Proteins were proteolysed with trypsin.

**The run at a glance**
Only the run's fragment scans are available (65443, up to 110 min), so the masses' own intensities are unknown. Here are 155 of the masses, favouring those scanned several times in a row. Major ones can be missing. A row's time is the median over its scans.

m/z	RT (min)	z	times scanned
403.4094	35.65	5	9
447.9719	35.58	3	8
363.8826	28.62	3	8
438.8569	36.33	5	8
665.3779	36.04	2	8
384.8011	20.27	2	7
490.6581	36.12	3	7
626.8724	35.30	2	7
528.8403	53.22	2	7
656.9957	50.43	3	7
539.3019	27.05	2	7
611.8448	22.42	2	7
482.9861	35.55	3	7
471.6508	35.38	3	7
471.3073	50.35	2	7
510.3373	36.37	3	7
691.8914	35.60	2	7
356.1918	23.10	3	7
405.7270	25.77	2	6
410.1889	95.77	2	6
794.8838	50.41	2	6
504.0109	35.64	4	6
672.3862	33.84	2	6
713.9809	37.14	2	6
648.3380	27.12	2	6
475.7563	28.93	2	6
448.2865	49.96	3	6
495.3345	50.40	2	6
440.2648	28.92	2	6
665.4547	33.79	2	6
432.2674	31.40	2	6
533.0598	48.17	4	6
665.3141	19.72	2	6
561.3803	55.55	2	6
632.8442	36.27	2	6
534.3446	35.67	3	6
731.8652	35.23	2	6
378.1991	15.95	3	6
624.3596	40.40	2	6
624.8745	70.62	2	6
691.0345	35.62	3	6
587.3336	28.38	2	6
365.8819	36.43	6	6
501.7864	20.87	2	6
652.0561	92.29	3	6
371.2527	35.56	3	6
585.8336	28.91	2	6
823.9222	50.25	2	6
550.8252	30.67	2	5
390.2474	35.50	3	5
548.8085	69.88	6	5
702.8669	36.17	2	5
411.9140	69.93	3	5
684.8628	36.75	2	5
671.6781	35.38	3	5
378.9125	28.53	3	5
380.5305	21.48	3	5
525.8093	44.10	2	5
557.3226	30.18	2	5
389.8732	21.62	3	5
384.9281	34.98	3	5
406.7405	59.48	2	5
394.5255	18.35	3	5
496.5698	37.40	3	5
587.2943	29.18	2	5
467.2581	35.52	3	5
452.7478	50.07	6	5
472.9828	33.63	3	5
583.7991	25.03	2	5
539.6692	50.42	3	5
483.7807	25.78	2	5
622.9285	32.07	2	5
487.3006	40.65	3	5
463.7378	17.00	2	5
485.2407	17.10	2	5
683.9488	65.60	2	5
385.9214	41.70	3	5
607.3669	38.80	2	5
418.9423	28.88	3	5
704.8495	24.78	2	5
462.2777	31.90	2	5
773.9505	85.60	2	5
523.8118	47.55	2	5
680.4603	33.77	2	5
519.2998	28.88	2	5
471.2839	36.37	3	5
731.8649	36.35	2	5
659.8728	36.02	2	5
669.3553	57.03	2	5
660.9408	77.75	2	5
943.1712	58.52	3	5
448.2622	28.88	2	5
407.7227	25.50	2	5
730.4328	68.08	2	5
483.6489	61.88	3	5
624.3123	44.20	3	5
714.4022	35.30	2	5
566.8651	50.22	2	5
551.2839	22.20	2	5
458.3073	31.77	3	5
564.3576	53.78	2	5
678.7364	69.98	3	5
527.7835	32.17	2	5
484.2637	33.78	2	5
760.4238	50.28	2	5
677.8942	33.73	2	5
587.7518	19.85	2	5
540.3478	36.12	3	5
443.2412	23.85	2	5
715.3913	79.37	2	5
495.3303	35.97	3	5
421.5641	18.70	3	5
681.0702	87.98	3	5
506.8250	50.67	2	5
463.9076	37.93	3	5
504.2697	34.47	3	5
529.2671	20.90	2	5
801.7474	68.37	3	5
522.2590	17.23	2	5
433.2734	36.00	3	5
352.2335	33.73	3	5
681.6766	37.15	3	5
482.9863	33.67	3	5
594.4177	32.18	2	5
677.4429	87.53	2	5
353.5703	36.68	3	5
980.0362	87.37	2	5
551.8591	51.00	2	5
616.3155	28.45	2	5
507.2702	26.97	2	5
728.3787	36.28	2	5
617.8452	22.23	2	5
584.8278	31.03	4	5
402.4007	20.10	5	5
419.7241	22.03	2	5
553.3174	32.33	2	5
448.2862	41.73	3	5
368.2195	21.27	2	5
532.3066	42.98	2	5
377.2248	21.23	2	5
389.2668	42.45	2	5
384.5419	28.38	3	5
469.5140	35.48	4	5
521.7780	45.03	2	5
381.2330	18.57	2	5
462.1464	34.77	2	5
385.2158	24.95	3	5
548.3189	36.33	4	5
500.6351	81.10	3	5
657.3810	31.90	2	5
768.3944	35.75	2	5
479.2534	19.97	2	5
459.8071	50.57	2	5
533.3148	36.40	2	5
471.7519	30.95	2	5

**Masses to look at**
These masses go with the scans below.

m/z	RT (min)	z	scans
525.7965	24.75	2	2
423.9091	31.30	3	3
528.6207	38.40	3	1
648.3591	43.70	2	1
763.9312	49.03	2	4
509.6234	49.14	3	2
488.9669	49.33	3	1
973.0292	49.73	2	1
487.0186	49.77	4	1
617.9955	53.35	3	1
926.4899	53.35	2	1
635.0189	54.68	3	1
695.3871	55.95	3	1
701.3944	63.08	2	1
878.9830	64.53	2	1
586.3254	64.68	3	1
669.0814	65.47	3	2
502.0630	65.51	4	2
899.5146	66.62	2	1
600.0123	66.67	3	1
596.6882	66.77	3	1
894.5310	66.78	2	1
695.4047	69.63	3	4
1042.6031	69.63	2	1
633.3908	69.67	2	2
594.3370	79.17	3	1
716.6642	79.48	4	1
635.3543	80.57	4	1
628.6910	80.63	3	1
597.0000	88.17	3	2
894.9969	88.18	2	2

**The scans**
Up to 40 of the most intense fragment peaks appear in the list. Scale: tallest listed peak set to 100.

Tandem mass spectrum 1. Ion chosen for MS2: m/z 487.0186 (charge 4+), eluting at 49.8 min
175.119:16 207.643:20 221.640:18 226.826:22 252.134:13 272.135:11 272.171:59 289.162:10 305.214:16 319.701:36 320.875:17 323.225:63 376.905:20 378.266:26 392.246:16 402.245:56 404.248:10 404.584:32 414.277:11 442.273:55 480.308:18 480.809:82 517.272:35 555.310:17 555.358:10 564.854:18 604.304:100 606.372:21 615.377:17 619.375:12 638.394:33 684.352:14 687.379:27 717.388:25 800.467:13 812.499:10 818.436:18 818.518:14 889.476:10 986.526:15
First choice: (+304.21)-SYEEELAK(+304.21)DPR (probable)
Identified fragments: 175.12 = y1 | 272.17 = y2 | 392.25 = b1 | 555.31 = b2 | 684.35 = b3 | 305.21 = cleaved tag

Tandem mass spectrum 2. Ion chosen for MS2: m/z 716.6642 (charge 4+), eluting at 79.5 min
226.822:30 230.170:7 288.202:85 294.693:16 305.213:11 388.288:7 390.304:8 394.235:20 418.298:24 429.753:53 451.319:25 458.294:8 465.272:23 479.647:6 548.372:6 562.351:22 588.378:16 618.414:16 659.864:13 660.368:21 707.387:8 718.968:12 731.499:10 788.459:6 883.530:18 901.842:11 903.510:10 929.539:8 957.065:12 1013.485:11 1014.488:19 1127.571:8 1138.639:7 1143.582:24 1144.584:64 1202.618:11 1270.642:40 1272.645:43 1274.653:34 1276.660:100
First choice: (+304.21)-ITVLTTAK(+304.21)AEEFYAEHK(+304.21) (secure)
Identified fragments: 451.32 = y1 | 588.38 = y2 | 294.69 = y2++ | 788.46 = y4 | 418.30 = b1 | 618.41 = b3 | 731.50 = b4 | 718.97 = b8++ | 883.53 = b11++ | 957.07 = b12++ | 1138.64 = b15++ | 390.30 = a1 | 305.21 = cleaved tag

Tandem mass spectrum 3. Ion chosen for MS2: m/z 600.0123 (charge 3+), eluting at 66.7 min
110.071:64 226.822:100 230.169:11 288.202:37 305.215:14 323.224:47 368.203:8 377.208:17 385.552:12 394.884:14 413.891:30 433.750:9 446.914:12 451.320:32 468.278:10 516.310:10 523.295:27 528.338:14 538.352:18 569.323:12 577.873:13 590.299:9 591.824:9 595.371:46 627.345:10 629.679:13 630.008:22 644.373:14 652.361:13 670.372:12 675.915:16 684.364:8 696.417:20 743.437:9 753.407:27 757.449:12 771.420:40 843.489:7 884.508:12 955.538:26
First choice: (+304.21)-YTTTIAFTGSK(+304.21) (secure)
Identified fragments: 451.32 = y1 | 538.35 = y2 | 595.37 = y3 | 696.42 = y4 | 843.49 = y5 | 468.28 = b1 | 569.32 = b2 | 670.37 = b3 | 771.42 = b4 | 884.51 = b5 | 955.54 = b6 | 652.36 = b3-H2O | 753.41 = b4-H2O | 305.22 = cleaved tag

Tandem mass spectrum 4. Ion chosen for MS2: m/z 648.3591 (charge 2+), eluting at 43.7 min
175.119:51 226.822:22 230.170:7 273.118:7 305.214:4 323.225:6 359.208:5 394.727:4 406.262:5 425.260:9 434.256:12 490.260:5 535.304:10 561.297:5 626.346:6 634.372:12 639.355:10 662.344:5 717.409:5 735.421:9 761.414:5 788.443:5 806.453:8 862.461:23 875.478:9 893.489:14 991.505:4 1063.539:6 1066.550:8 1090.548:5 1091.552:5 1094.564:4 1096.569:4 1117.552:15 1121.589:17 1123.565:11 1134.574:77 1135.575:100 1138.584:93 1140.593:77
First choice: (+304.21)-ETVTASIDR (secure)
Identified fragments: 175.12 = y1 | 490.26 = y4 | 561.30 = y5 | 662.34 = y6 | 761.41 = y7 | 862.46 = y8 | 434.26 = b1 | 535.30 = b2 | 634.37 = b3 | 735.42 = b4 | 806.45 = b5 | 893.49 = b6 | 1121.59 = b8 | 273.12 = y2-NH3 | 717.41 = b4-H2O | 788.44 = b5-H2O | 875.48 = b6-H2O | 406.26 = a1 | 639.36 = p-H2O++ | 305.21 = cleaved tag

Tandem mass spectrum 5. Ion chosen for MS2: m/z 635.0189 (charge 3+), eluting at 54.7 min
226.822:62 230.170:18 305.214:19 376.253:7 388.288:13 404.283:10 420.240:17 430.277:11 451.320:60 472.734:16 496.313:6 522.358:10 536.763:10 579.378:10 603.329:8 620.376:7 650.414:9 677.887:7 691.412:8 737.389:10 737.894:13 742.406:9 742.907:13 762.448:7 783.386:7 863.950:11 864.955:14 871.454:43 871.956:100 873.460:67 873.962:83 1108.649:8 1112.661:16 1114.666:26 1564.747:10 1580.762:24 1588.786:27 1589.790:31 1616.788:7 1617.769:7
First choice: (+304.21)-DESFEK(+304.21)EIAAR (probable)
Identified fragments: 430.28 = y4 | 496.31 = y6++ | 677.89 = y9++ | 742.41 = y10++ | 420.24 = b1 | 783.39 = b4 | 737.39 = b7++ | 305.21 = cleaved tag | 737.89 = b7++ isotope | 742.91 = y10++ isotope
Probable second peptide in the scan: (+304.21)-AMLAAGK(+304.21)/2 at m/z 635.39, with 451.32 = y1 | 579.38 = y3 | 620.38 = b3 | 650.41 = y4 | 691.41 = b4 | 762.45 = b5

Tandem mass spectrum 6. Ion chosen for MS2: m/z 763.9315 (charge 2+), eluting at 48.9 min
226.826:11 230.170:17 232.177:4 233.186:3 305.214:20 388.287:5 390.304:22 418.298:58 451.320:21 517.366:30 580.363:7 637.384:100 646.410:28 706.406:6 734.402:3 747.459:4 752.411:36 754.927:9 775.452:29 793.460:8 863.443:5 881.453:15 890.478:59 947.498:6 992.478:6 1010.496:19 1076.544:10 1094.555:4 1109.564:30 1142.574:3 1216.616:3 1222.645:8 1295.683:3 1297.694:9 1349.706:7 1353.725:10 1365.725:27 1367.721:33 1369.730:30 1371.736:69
First choice: (+304.21)-IVEEN(+0.98)GEK(+304.21) (secure)
Identified fragments: 451.32 = y1 | 580.36 = y2 | 637.38 = y3 | 752.41 = y4 | 881.45 = y5 | 1010.50 = y6 | 1109.56 = y7 | 418.30 = b1 | 517.37 = b2 | 646.41 = b3 | 775.45 = b4 | 890.48 = b5 | 947.50 = b6 | 1076.54 = b7 | 734.40 = y4-H2O | 863.44 = y5-H2O | 992.48 = y6-H2O | 390.30 = a1 | 747.46 = a4 | 754.93 = p-H2O++ | 305.21 = cleaved tag

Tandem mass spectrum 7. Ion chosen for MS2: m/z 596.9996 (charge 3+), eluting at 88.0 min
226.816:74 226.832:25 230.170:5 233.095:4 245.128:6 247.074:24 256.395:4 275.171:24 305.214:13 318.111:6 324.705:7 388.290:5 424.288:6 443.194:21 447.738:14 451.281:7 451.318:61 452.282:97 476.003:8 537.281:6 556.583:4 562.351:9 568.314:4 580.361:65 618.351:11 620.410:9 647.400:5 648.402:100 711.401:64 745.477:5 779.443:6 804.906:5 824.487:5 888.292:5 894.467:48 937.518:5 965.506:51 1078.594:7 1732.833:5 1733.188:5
First choice: (+304.21)-FPVMDAIMEK(+304.21) (secure)
Identified fragments: 451.32 = y1 | 580.36 = y2 | 711.40 = y3 | 824.49 = y4 | 452.28 = b1 | 648.40 = b3 | 779.44 = b4 | 894.47 = b5 | 965.51 = b6 | 1078.59 = b7 | 562.35 = y2-H2O | 424.29 = a1 | 620.41 = a3 | 247.07 = int MD | 318.11 = int MDA | 443.19 = int PVMD | 305.21 = cleaved tag

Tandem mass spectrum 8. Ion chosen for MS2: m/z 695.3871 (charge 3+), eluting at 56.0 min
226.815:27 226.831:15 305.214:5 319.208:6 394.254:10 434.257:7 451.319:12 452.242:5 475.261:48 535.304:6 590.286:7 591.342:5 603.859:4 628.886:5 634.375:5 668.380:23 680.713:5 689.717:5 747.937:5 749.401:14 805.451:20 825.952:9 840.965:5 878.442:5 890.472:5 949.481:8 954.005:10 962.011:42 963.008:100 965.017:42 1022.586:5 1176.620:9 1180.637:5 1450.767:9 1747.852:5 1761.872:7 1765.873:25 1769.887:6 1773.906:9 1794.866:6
First choice: (+304.21)-Q(+0.98)TVDEALK(+304.21)DAQTR (secure)
Identified fragments: 475.26 = y4 | 590.29 = y5 | 1022.59 = y6 | 603.86 = y8++ | 668.38 = y9++ | 1450.77 = y10 | 825.95 = y12++ | 434.26 = b1 | 535.30 = b2 | 634.38 = b3 | 749.40 = b4 | 878.44 = b5 | 949.48 = b6 | 747.94 = b8++ | 805.45 = b9++ | 840.97 = b10++ | 689.72 = p-NH3+++ | 305.21 = cleaved tag

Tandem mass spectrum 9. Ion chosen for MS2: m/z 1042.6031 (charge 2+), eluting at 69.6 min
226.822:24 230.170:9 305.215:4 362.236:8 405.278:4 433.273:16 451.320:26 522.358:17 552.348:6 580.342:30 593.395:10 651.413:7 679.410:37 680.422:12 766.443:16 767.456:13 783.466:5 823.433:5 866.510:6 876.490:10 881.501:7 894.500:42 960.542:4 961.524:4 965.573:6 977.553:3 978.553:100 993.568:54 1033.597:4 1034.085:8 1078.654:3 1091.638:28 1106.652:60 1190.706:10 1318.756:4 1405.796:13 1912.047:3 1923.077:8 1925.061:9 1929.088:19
First choice: (+304.21)-GAFVSQVLPNSSAAK(+304.21) (secure)
Identified fragments: 451.32 = y1 | 522.36 = y2 | 593.40 = y3 | 680.42 = y4 | 767.46 = y5 | 881.50 = y6 | 978.55 = y7 | 1091.64 = y8 | 1190.71 = y9 | 1318.76 = y10 | 1405.80 = y11 | 362.24 = b1 | 433.27 = b2 | 580.34 = b3 | 679.41 = b4 | 766.44 = b5 | 894.50 = b6 | 993.57 = b7 | 1106.65 = b8 | 960.54 = y7-H2O | 961.52 = y7-NH3 | 876.49 = b6-H2O | 405.28 = a2 | 552.35 = a3 | 651.41 = a4 | 866.51 = a6 | 965.57 = a7 | 1078.65 = a8 | 1033.60 = p-H2O++ | 1034.09 = p-NH3++ | 305.22 = cleaved tag

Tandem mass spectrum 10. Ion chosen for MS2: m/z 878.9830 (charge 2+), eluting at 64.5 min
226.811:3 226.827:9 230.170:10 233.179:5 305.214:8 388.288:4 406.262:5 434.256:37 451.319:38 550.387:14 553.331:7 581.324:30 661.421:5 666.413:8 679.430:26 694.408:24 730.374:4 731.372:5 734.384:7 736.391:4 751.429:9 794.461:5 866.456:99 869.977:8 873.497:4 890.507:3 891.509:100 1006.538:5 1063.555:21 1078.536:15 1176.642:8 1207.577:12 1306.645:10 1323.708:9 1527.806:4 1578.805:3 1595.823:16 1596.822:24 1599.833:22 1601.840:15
First choice: (+304.21)-EFIGDPDEVK(+304.21) (secure)
Identified fragments: 451.32 = y1 | 550.39 = y2 | 679.43 = y3 | 794.46 = y4 | 891.51 = y5 | 1006.54 = y6 | 1063.56 = y7 | 1176.64 = y8 | 1323.71 = y9 | 434.26 = b1 | 581.32 = b2 | 694.41 = b3 | 751.43 = b4 | 866.46 = b5 | 1078.54 = b7 | 1207.58 = b8 | 1306.65 = b9 | 661.42 = y3-H2O | 873.50 = y5-H2O | 406.26 = a1 | 553.33 = a2 | 666.41 = a3 | 869.98 = p-H2O++ | 305.21 = cleaved tag

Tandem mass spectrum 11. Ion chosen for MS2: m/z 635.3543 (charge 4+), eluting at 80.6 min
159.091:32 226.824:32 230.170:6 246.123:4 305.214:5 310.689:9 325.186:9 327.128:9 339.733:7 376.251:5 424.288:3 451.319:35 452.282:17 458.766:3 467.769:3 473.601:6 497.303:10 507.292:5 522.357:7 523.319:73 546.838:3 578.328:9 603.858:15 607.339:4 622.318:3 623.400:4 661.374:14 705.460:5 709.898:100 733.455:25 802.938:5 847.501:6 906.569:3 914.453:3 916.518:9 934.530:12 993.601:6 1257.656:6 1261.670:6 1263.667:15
First choice: (+304.21)-FAPLNSWPDNVSLDK(+304.21)AR (secure)
Identified fragments: 339.73 = y3++ | 226.82 = y3+++ | 906.57 = y5 | 993.60 = y6 | 497.30 = y6++ | 546.84 = y7++ | 603.86 = y8++ | 661.37 = y9++ | 709.90 = y10++ | 473.60 = y10+++ | 802.94 = y11++ | 452.28 = b1 | 523.32 = b2 | 733.46 = b4 | 847.50 = b5 | 934.53 = b6 | 916.52 = b6-H2O | 424.29 = a1 | 705.46 = a4 | 325.19 = int PLN | 327.13 = int PDN | 159.09 = Imm-W | 305.21 = cleaved tag

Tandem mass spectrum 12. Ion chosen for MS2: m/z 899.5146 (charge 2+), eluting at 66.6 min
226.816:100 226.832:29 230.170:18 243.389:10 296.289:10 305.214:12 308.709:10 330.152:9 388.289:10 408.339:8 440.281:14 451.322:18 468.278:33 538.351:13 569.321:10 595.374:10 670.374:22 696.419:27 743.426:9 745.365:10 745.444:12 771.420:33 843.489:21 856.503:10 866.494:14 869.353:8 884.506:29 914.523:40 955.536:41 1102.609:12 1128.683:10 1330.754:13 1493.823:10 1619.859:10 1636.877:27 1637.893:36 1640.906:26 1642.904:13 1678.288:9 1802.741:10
The same neutral mass as scan 3, in a different charge state and at about the same time. Shared peaks include that scan's b4, b5, b6, y1, y2, y3, y4 and y5.
First choice: (+304.21)-YTTTIAFTGSK(+304.21) (secure)
Identified fragments: 451.32 = y1 | 538.35 = y2 | 595.37 = y3 | 696.42 = y4 | 843.49 = y5 | 914.52 = y6 | 1330.75 = y10 | 468.28 = b1 | 569.32 = b2 | 670.37 = b3 | 771.42 = b4 | 884.51 = b5 | 955.54 = b6 | 1102.61 = b7 | 866.49 = b5-H2O | 440.28 = a1 | 743.43 = a4 | 305.21 = cleaved tag

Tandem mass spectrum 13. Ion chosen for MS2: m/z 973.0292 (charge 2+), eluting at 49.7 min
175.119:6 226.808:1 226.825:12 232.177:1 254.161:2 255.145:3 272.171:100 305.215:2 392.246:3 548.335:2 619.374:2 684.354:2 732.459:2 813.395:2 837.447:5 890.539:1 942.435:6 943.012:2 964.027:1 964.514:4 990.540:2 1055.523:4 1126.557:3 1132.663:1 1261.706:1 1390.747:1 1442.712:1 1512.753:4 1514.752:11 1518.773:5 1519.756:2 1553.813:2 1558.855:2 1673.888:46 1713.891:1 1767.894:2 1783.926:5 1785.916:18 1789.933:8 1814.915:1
The same neutral mass as scan 1, in a different charge state and at about the same time. The peaks in common include scan 1's b1, b3, y1 and y2.
First choice: (+304.21)-SYEEELAK(+304.21)DPR (secure)
Identified fragments: 175.12 = y1 | 272.17 = y2 | 890.54 = y5 | 1132.66 = y7 | 1261.71 = y8 | 1390.75 = y9 | 1553.81 = y10 | 392.25 = b1 | 684.35 = b3 | 813.40 = b4 | 942.44 = b5 | 1055.52 = b6 | 1126.56 = b7 | 1558.86 = b8 | 1673.89 = b9 | 837.45 = b9++ | 254.16 = y2-H2O | 255.15 = y2-NH3 | 964.03 = p-H2O++ | 964.51 = p-NH3++ | 548.34 = int K(+304.21)D | 619.37 = int AK(+304.21)D | 732.46 = int LAK(+304.21)D | 305.22 = cleaved tag

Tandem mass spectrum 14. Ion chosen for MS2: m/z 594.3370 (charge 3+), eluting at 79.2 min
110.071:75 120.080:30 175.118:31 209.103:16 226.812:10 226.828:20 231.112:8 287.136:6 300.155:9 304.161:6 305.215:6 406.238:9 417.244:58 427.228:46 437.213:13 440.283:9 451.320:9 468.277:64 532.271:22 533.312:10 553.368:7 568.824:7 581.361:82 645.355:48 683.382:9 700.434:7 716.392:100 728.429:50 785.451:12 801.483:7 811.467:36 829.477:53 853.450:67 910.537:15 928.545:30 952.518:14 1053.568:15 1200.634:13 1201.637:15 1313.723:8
First choice: (+304.21)-YIFTVHALDIER (secure)
Identified fragments: 175.12 = y1 | 304.16 = y2 | 417.24 = y3 | 532.27 = y4 | 645.36 = y5 | 716.39 = y6 | 853.45 = y7 | 427.23 = y7++ | 952.52 = y8 | 1053.57 = y9 | 1200.63 = y10 | 1313.72 = y11 | 468.28 = b1 | 581.36 = b2 | 728.43 = b3 | 829.48 = b4 | 928.55 = b5 | 568.82 = b7++ | 287.14 = y2-NH3 | 811.47 = b4-H2O | 910.54 = b5-H2O | 440.28 = a1 | 553.37 = a2 | 700.43 = a3 | 801.48 = a4 | 209.10 = int HA | 300.16 = int ALD | 437.21 = int HALD | 110.07 = Imm-H | 120.08 = Imm-F | 305.22 = cleaved tag | 1201.64 = y10 isotope

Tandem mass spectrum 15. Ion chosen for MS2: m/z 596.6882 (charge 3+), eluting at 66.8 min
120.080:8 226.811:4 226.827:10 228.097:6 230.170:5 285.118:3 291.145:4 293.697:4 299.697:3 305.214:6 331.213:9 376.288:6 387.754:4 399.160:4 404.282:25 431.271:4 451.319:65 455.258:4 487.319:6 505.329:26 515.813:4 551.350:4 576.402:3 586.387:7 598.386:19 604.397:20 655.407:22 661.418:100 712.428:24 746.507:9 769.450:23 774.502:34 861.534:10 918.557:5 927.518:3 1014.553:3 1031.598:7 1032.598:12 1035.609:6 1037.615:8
First choice: (+304.21)-VTVGISGTGGGFK(+304.21) (secure)
Identified fragments: 451.32 = y1 | 598.39 = y2 | 299.70 = y2++ | 655.41 = y3 | 712.43 = y4 | 769.45 = y5 | 927.52 = y7 | 1014.55 = y8 | 404.28 = b1 | 505.33 = b2 | 604.40 = b3 | 661.42 = b4 | 774.50 = b5 | 861.53 = b6 | 918.56 = b7 | 455.26 = y7-H2O++ | 487.32 = b2-H2O | 586.39 = b3-H2O | 376.29 = a1 | 576.40 = a3 | 746.51 = a5 | 120.08 = Imm-F | 305.21 = cleaved tag

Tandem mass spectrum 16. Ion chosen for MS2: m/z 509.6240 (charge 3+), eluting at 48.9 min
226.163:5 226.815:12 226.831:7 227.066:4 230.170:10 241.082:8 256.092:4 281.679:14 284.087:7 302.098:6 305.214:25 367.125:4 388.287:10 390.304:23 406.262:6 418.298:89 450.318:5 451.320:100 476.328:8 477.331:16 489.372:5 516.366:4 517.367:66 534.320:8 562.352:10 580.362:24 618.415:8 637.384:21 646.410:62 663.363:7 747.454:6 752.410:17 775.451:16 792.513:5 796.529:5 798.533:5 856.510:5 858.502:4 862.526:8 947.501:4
The same neutral mass as scan 6, at another charge and at about the same time. The peaks in common include scan 6's b2, b3, b4, b6, y1, y2, y3 and y4.
First choice: (+304.21)-IVEEN(+0.98)GEK(+304.21) (secure)
Identified fragments: 451.32 = y1 | 226.16 = y1++ | 580.36 = y2 | 637.38 = y3 | 752.41 = y4 | 418.30 = b1 | 517.37 = b2 | 646.41 = b3 | 775.45 = b4 | 947.50 = b6 | 562.35 = y2-H2O | 281.68 = y2-H2O++ | 390.30 = a1 | 489.37 = a2 | 618.42 = a3 | 747.45 = a4 | 284.09 = int EN(+0.98)G-H2O | 302.10 = int EN(+0.98)G | 305.21 = cleaved tag

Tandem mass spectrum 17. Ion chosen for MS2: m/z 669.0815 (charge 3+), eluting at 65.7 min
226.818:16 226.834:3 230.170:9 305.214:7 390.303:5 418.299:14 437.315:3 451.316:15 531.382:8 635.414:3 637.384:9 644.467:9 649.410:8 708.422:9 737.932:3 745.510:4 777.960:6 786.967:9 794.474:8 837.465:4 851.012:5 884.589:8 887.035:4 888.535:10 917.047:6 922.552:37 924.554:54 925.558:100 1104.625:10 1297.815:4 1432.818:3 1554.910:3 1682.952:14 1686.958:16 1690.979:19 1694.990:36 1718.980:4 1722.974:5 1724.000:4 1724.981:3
First choice: (+304.21)-ILLTRPAVEAGEK(+304.21) (secure)
Identified fragments: 451.32 = y1 | 637.38 = y3 | 708.42 = y4 | 837.47 = y5 | 1104.63 = y8 | 737.93 = y11++ | 794.47 = y12++ | 418.30 = b1 | 531.38 = b2 | 644.47 = b3 | 745.51 = b4 | 1297.82 = b9 | 649.41 = b9++ | 1554.91 = b12 | 777.96 = b12++ | 884.59 = b5-NH3 | 390.30 = a1 | 305.21 = cleaved tag

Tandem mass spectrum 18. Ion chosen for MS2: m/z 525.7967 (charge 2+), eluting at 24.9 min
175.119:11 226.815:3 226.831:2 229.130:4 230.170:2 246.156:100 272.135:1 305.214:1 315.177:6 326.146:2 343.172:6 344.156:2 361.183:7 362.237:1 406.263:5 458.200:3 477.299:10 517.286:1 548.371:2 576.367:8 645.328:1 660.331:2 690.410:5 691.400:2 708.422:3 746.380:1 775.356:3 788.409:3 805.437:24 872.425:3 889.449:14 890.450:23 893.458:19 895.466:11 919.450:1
First choice: (+304.21)-TAVNN(+0.98)AR (secure)
Identified fragments: 175.12 = y1 | 246.16 = y2 | 361.18 = y3 | 645.33 = y6 | 406.26 = b1 | 477.30 = b2 | 576.37 = b3 | 690.41 = b4 | 805.44 = b5 | 229.13 = y2-NH3 | 343.17 = y3-H2O | 344.16 = y3-NH3 | 458.20 = y4-NH3 | 788.41 = b5-NH3 | 548.37 = a3 | 517.29 = p-NH3++ | 305.21 = cleaved tag

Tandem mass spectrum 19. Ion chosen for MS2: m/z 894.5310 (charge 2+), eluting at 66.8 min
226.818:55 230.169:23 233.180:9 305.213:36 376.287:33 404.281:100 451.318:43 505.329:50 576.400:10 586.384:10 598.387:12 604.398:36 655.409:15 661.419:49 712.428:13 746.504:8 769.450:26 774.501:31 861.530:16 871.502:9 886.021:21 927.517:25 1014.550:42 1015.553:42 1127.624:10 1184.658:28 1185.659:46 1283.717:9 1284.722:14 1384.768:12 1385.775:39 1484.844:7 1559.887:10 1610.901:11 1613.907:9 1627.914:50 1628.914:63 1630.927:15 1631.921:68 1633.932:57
The same neutral mass as scan 15, in a different charge state and at about the same time. The peaks in common include that scan's b6, y1, y2, y3, y4, y5, y7 and y8.
First choice: (+304.21)-VTVGISGTGGGFK(+304.21) (secure)
Identified fragments: 451.32 = y1 | 598.39 = y2 | 655.41 = y3 | 712.43 = y4 | 769.45 = y5 | 927.52 = y7 | 1014.55 = y8 | 1127.62 = y9 | 1184.66 = y10 | 1283.72 = y11 | 1384.77 = y12 | 404.28 = b1 | 505.33 = b2 | 604.40 = b3 | 661.42 = b4 | 774.50 = b5 | 861.53 = b6 | 586.38 = b3-H2O | 376.29 = a1 | 576.40 = a3 | 746.50 = a5 | 305.21 = cleaved tag | 1015.55 = y8 isotope

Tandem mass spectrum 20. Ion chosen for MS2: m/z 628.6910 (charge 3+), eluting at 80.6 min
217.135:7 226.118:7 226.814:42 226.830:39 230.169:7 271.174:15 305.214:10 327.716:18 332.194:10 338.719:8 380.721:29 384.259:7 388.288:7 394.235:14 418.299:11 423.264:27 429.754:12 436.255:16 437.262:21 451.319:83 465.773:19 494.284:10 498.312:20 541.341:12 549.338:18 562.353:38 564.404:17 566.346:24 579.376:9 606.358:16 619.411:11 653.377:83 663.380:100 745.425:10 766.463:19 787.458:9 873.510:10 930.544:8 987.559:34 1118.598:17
First choice: (+304.21)-MIGGPIGGMISDK(+304.21) (secure)
Identified fragments: 451.32 = y1 | 566.35 = y2 | 653.38 = y3 | 766.46 = y4 | 436.26 = b1 | 549.34 = b2 | 606.36 = b3 | 663.38 = b4 | 873.51 = b6 | 930.54 = b7 | 987.56 = b8 | 1118.60 = b9 | 305.21 = cleaved tag

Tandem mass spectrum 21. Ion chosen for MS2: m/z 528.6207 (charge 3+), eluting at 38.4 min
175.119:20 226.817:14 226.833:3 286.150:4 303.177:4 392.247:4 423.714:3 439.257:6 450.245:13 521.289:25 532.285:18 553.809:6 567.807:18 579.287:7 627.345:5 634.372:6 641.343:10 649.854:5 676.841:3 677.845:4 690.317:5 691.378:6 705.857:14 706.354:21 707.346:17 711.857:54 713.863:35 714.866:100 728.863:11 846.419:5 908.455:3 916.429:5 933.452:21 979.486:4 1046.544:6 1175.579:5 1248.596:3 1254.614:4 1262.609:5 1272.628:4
First choice: (+304.21)-SEISRQEFQR (secure)
Identified fragments: 175.12 = y1 | 303.18 = y2 | 450.25 = y3 | 579.29 = y4 | 707.35 = y5 | 532.29 = y8++ | 392.25 = b1 | 521.29 = b2 | 634.37 = b3 | 439.26 = b5++ | 567.81 = b7++ | 641.34 = b8++ | 286.15 = y2-NH3 | 690.32 = y5-NH3 | 846.42 = y6-NH3 | 423.71 = y6-NH3++ | 933.45 = y7-NH3 | 1046.54 = y8-NH3 | 1175.58 = y9-NH3

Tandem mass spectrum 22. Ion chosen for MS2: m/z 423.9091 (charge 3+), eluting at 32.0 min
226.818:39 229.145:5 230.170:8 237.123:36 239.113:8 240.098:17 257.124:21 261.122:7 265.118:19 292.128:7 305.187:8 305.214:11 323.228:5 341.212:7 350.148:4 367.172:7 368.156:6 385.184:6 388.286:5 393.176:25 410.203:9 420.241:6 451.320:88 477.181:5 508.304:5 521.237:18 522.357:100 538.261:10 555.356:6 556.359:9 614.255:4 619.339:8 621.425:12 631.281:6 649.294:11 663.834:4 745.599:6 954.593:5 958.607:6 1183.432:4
First choice: TYQQQVAK(+304.21) (secure)
Identified fragments: 451.32 = y1 | 522.36 = y2 | 621.43 = y3 | 265.12 = b2 | 393.18 = b3 | 521.24 = b4 | 649.29 = b5 | 631.28 = b5-H2O | 237.12 = a2 | 257.12 = int QQ | 292.13 = int YQ | 385.18 = int QQQ | 305.21 = cleaved tag

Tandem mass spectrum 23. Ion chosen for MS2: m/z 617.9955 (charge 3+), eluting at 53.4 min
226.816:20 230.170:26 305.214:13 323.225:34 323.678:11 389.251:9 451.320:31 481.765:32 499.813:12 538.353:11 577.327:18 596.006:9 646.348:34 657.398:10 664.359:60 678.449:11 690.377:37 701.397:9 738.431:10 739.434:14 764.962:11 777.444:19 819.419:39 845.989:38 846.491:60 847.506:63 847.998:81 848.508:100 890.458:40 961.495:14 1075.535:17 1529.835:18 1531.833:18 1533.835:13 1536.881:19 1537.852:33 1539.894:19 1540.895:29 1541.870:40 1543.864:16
First choice: (+304.21)-TNGSLNAAEATETLR (secure)
Identified fragments: 389.25 = y3 | 690.38 = y6 | 819.42 = y7 | 890.46 = y8 | 961.50 = y9 | 1075.54 = y10 | 577.33 = b3 | 664.36 = b4 | 777.44 = b5 | 646.35 = b4-H2O | 305.21 = cleaved tag

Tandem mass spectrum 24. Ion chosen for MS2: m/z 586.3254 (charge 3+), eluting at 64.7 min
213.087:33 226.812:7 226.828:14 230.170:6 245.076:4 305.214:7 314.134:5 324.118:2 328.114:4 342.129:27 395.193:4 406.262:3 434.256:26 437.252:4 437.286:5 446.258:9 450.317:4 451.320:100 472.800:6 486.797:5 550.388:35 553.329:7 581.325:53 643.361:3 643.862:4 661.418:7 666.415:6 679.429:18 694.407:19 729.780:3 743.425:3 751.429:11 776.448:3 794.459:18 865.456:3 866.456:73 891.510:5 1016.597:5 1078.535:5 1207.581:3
The same neutral mass as scan 10, in a different charge state and at about the same time. The peaks in common include that scan's b5, b7, b8, y1, y2, y3, y4 and y5.
First choice: (+304.21)-EFIGDPDEVK(+304.21) (secure)
Identified fragments: 451.32 = y1 | 550.39 = y2 | 679.43 = y3 | 794.46 = y4 | 891.51 = y5 | 446.26 = y5++ | 434.26 = b1 | 581.33 = b2 | 694.41 = b3 | 751.43 = b4 | 866.46 = b5 | 1078.54 = b7 | 1207.58 = b8 | 661.42 = y3-H2O | 776.45 = y4-H2O | 437.25 = y5-H2O++ | 406.26 = a1 | 553.33 = a2 | 666.42 = a3 | 213.09 = int DP | 245.08 = int DE | 324.12 = int PDE-H2O | 328.11 = int DPD | 342.13 = int PDE | 305.21 = cleaved tag

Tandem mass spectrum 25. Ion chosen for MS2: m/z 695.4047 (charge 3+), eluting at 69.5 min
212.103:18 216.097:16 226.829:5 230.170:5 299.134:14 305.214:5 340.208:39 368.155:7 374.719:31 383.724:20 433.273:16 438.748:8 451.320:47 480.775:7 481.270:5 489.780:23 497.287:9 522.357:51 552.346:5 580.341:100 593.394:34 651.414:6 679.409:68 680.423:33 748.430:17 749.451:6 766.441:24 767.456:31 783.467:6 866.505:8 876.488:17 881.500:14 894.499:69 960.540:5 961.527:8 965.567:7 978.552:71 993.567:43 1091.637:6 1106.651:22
The same neutral mass as scan 9, at another charge and at about the same time. Shared peaks include scan 9's y1, y2, y3, y4, y5, y6, y7 and y8.
First choice: (+304.21)-GAFVSQVLPNSSAAK(+304.21) (secure)
Identified fragments: 451.32 = y1 | 522.36 = y2 | 593.39 = y3 | 680.42 = y4 | 767.46 = y5 | 881.50 = y6 | 978.55 = y7 | 489.78 = y7++ | 1091.64 = y8 | 433.27 = b2 | 580.34 = b3 | 679.41 = b4 | 766.44 = b5 | 894.50 = b6 | 993.57 = b7 | 1106.65 = b8 | 749.45 = y5-H2O | 960.54 = y7-H2O | 961.53 = y7-NH3 | 480.78 = y7-H2O++ | 481.27 = y7-NH3++ | 748.43 = b5-H2O | 876.49 = b6-H2O | 552.35 = a3 | 651.41 = a4 | 866.51 = a6 | 965.57 = a7 | 212.10 = int PN | 216.10 = int SQ | 299.13 = int PNS | 305.21 = cleaved tag

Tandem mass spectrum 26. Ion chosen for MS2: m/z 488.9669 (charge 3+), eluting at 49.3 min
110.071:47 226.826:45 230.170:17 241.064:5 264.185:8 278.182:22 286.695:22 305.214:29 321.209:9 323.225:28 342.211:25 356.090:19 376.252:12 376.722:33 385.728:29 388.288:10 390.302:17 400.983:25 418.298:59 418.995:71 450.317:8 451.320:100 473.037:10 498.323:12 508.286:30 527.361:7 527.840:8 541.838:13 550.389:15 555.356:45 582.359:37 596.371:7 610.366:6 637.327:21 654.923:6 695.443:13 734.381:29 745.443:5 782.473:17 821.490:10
First choice: (+304.21)-IHQSLMK(+304.21) (secure)
Identified fragments: 451.32 = y1 | 582.36 = y2 | 695.44 = y3 | 782.47 = y4 | 418.30 = b1 | 555.36 = b2 | 278.18 = b2++ | 342.21 = b3++ | 385.73 = b4++ | 376.72 = b4-H2O++ | 390.30 = a1 | 527.36 = a2 | 110.07 = Imm-H | 305.21 = cleaved tag

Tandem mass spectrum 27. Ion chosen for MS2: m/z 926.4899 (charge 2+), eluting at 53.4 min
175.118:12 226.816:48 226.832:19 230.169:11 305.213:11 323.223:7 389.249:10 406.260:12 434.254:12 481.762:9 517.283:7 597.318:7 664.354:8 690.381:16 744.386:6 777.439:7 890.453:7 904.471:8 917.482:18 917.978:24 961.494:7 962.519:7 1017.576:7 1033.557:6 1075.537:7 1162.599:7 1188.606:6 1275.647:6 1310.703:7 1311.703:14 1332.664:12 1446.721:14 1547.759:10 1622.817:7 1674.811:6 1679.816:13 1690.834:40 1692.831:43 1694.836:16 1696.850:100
The same neutral mass as scan 23, at another charge and at about the same time. Recurring here: scan 23's b4, b5, y3, y6, y8, y9 and y10.
First choice: (+304.21)-TNGSLNAAEATETLR (secure)
Identified fragments: 175.12 = y1 | 389.25 = y3 | 690.38 = y6 | 890.45 = y8 | 961.49 = y9 | 1075.54 = y10 | 1188.61 = y11 | 1275.65 = y12 | 1332.66 = y13 | 1446.72 = y14 | 406.26 = b1 | 664.35 = b4 | 777.44 = b5 | 962.52 = b7 | 1033.56 = b8 | 1162.60 = b9 | 1547.76 = b13-NH3 | 917.48 = p-H2O++ | 917.98 = p-NH3++ | 305.21 = cleaved tag

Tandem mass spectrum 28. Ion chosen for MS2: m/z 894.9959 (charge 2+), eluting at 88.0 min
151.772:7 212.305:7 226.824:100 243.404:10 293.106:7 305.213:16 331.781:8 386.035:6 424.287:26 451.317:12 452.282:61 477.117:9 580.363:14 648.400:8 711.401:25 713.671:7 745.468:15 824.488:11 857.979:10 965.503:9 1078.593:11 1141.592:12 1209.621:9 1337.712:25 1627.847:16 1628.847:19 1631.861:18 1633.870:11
Same neutral mass as scan 7, at another charge and at about the same time. Recurring here: that scan's b1, b3, b6, b7, y1, y2, y3 and y4.
First choice: (+304.21)-FPVMDAIMEK(+304.21) (secure)
Identified fragments: 451.32 = y1 | 580.36 = y2 | 711.40 = y3 | 824.49 = y4 | 1141.59 = y7 | 1337.71 = y9 | 452.28 = b1 | 648.40 = b3 | 965.50 = b6 | 1078.59 = b7 | 1209.62 = b8 | 424.29 = a1 | 305.21 = cleaved tag

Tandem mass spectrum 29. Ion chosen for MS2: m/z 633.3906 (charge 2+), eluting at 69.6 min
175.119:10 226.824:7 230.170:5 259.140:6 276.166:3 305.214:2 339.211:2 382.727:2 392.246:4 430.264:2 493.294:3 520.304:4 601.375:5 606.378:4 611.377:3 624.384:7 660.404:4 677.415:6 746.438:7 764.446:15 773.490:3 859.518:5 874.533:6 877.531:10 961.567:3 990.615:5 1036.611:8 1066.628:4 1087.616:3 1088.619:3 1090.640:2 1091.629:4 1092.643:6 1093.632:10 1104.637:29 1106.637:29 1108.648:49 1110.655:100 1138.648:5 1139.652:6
First choice: (+304.21)-STIASLITR (secure)
Identified fragments: 175.12 = y1 | 276.17 = y2 | 660.40 = y6 | 773.49 = y7 | 874.53 = y8 | 392.25 = b1 | 493.29 = b2 | 606.38 = b3 | 677.42 = b4 | 764.45 = b5 | 877.53 = b6 | 990.62 = b7 | 259.14 = y2-NH3 | 746.44 = b5-H2O | 859.52 = b6-H2O | 624.38 = p-H2O++ | 305.21 = cleaved tag

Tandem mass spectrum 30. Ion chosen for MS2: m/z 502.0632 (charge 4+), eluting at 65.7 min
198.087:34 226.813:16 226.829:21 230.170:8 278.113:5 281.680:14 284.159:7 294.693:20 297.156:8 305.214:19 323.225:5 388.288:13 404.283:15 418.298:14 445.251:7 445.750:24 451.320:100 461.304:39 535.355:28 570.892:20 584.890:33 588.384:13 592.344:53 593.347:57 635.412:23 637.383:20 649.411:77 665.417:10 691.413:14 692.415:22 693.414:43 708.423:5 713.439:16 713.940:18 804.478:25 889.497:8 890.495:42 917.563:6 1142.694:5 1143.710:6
Same neutral mass as scan 17, in a different charge state and at about the same time. Recurring here: scan 17's b1, b9++, y1, y3 and y4.
First choice: (+304.21)-ILLTRPAVEAGEK(+304.21) (secure)
Identified fragments: 451.32 = y1 | 637.38 = y3 | 708.42 = y4 | 418.30 = b1 | 535.36 = b7++ | 584.89 = b8++ | 649.41 = b9++ | 713.44 = b11++ | 281.68 = y2-H2O++ | 305.21 = cleaved tag | 713.94 = b11++ isotope

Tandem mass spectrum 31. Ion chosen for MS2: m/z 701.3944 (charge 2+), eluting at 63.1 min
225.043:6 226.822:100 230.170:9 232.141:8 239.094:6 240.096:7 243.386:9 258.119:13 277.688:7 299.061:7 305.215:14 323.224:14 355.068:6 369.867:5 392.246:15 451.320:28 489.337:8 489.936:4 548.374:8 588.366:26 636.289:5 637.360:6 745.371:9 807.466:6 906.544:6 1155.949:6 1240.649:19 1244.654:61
First choice: unidentified

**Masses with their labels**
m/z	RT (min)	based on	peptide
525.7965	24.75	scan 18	(+304.21)-TAVNN(+0.98)AR
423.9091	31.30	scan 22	TYQQQVAK(+304.21)
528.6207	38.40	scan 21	(+304.21)-SEISRQEFQR
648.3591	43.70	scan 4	(+304.21)-ETVTASIDR
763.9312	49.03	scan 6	(+304.21)-IVEEN(+0.98)GEK(+304.21)
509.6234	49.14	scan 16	(+304.21)-IVEEN(+0.98)GEK(+304.21)
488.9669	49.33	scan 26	(+304.21)-IHQSLMK(+304.21)
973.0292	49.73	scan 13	(+304.21)-SYEEELAK(+304.21)DPR
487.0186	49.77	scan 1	(+304.21)-SYEEELAK(+304.21)DPR
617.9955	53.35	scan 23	(+304.21)-TNGSLNAAEATETLR
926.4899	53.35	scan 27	(+304.21)-TNGSLNAAEATETLR
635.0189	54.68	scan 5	(+304.21)-DESFEK(+304.21)EIAAR
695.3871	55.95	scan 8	(+304.21)-Q(+0.98)TVDEALK(+304.21)DAQTR
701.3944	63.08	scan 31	unknown
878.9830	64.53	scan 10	(+304.21)-EFIGDPDEVK(+304.21)
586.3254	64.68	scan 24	(+304.21)-EFIGDPDEVK(+304.21)
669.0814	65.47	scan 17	(+304.21)-ILLTRPAVEAGEK(+304.21)
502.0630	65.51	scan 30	(+304.21)-ILLTRPAVEAGEK(+304.21)
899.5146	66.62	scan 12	(+304.21)-YTTTIAFTGSK(+304.21)
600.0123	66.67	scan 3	(+304.21)-YTTTIAFTGSK(+304.21)
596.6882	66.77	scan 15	(+304.21)-VTVGISGTGGGFK(+304.21)
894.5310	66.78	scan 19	(+304.21)-VTVGISGTGGGFK(+304.21)
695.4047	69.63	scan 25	(+304.21)-GAFVSQVLPNSSAAK(+304.21)
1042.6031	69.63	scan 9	(+304.21)-GAFVSQVLPNSSAAK(+304.21)
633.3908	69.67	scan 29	(+304.21)-STIASLITR
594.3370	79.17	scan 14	(+304.21)-YIFTVHALDIER
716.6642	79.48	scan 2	(+304.21)-ITVLTTAK(+304.21)AEEFYAEHK(+304.21)
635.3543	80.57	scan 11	(+304.21)-FAPLNSWPDNVSLDK(+304.21)AR
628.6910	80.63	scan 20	(+304.21)-MIGGPIGGMISDK(+304.21)
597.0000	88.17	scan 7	(+304.21)-FPVMDAIMEK(+304.21)
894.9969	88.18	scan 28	(+304.21)-FPVMDAIMEK(+304.21)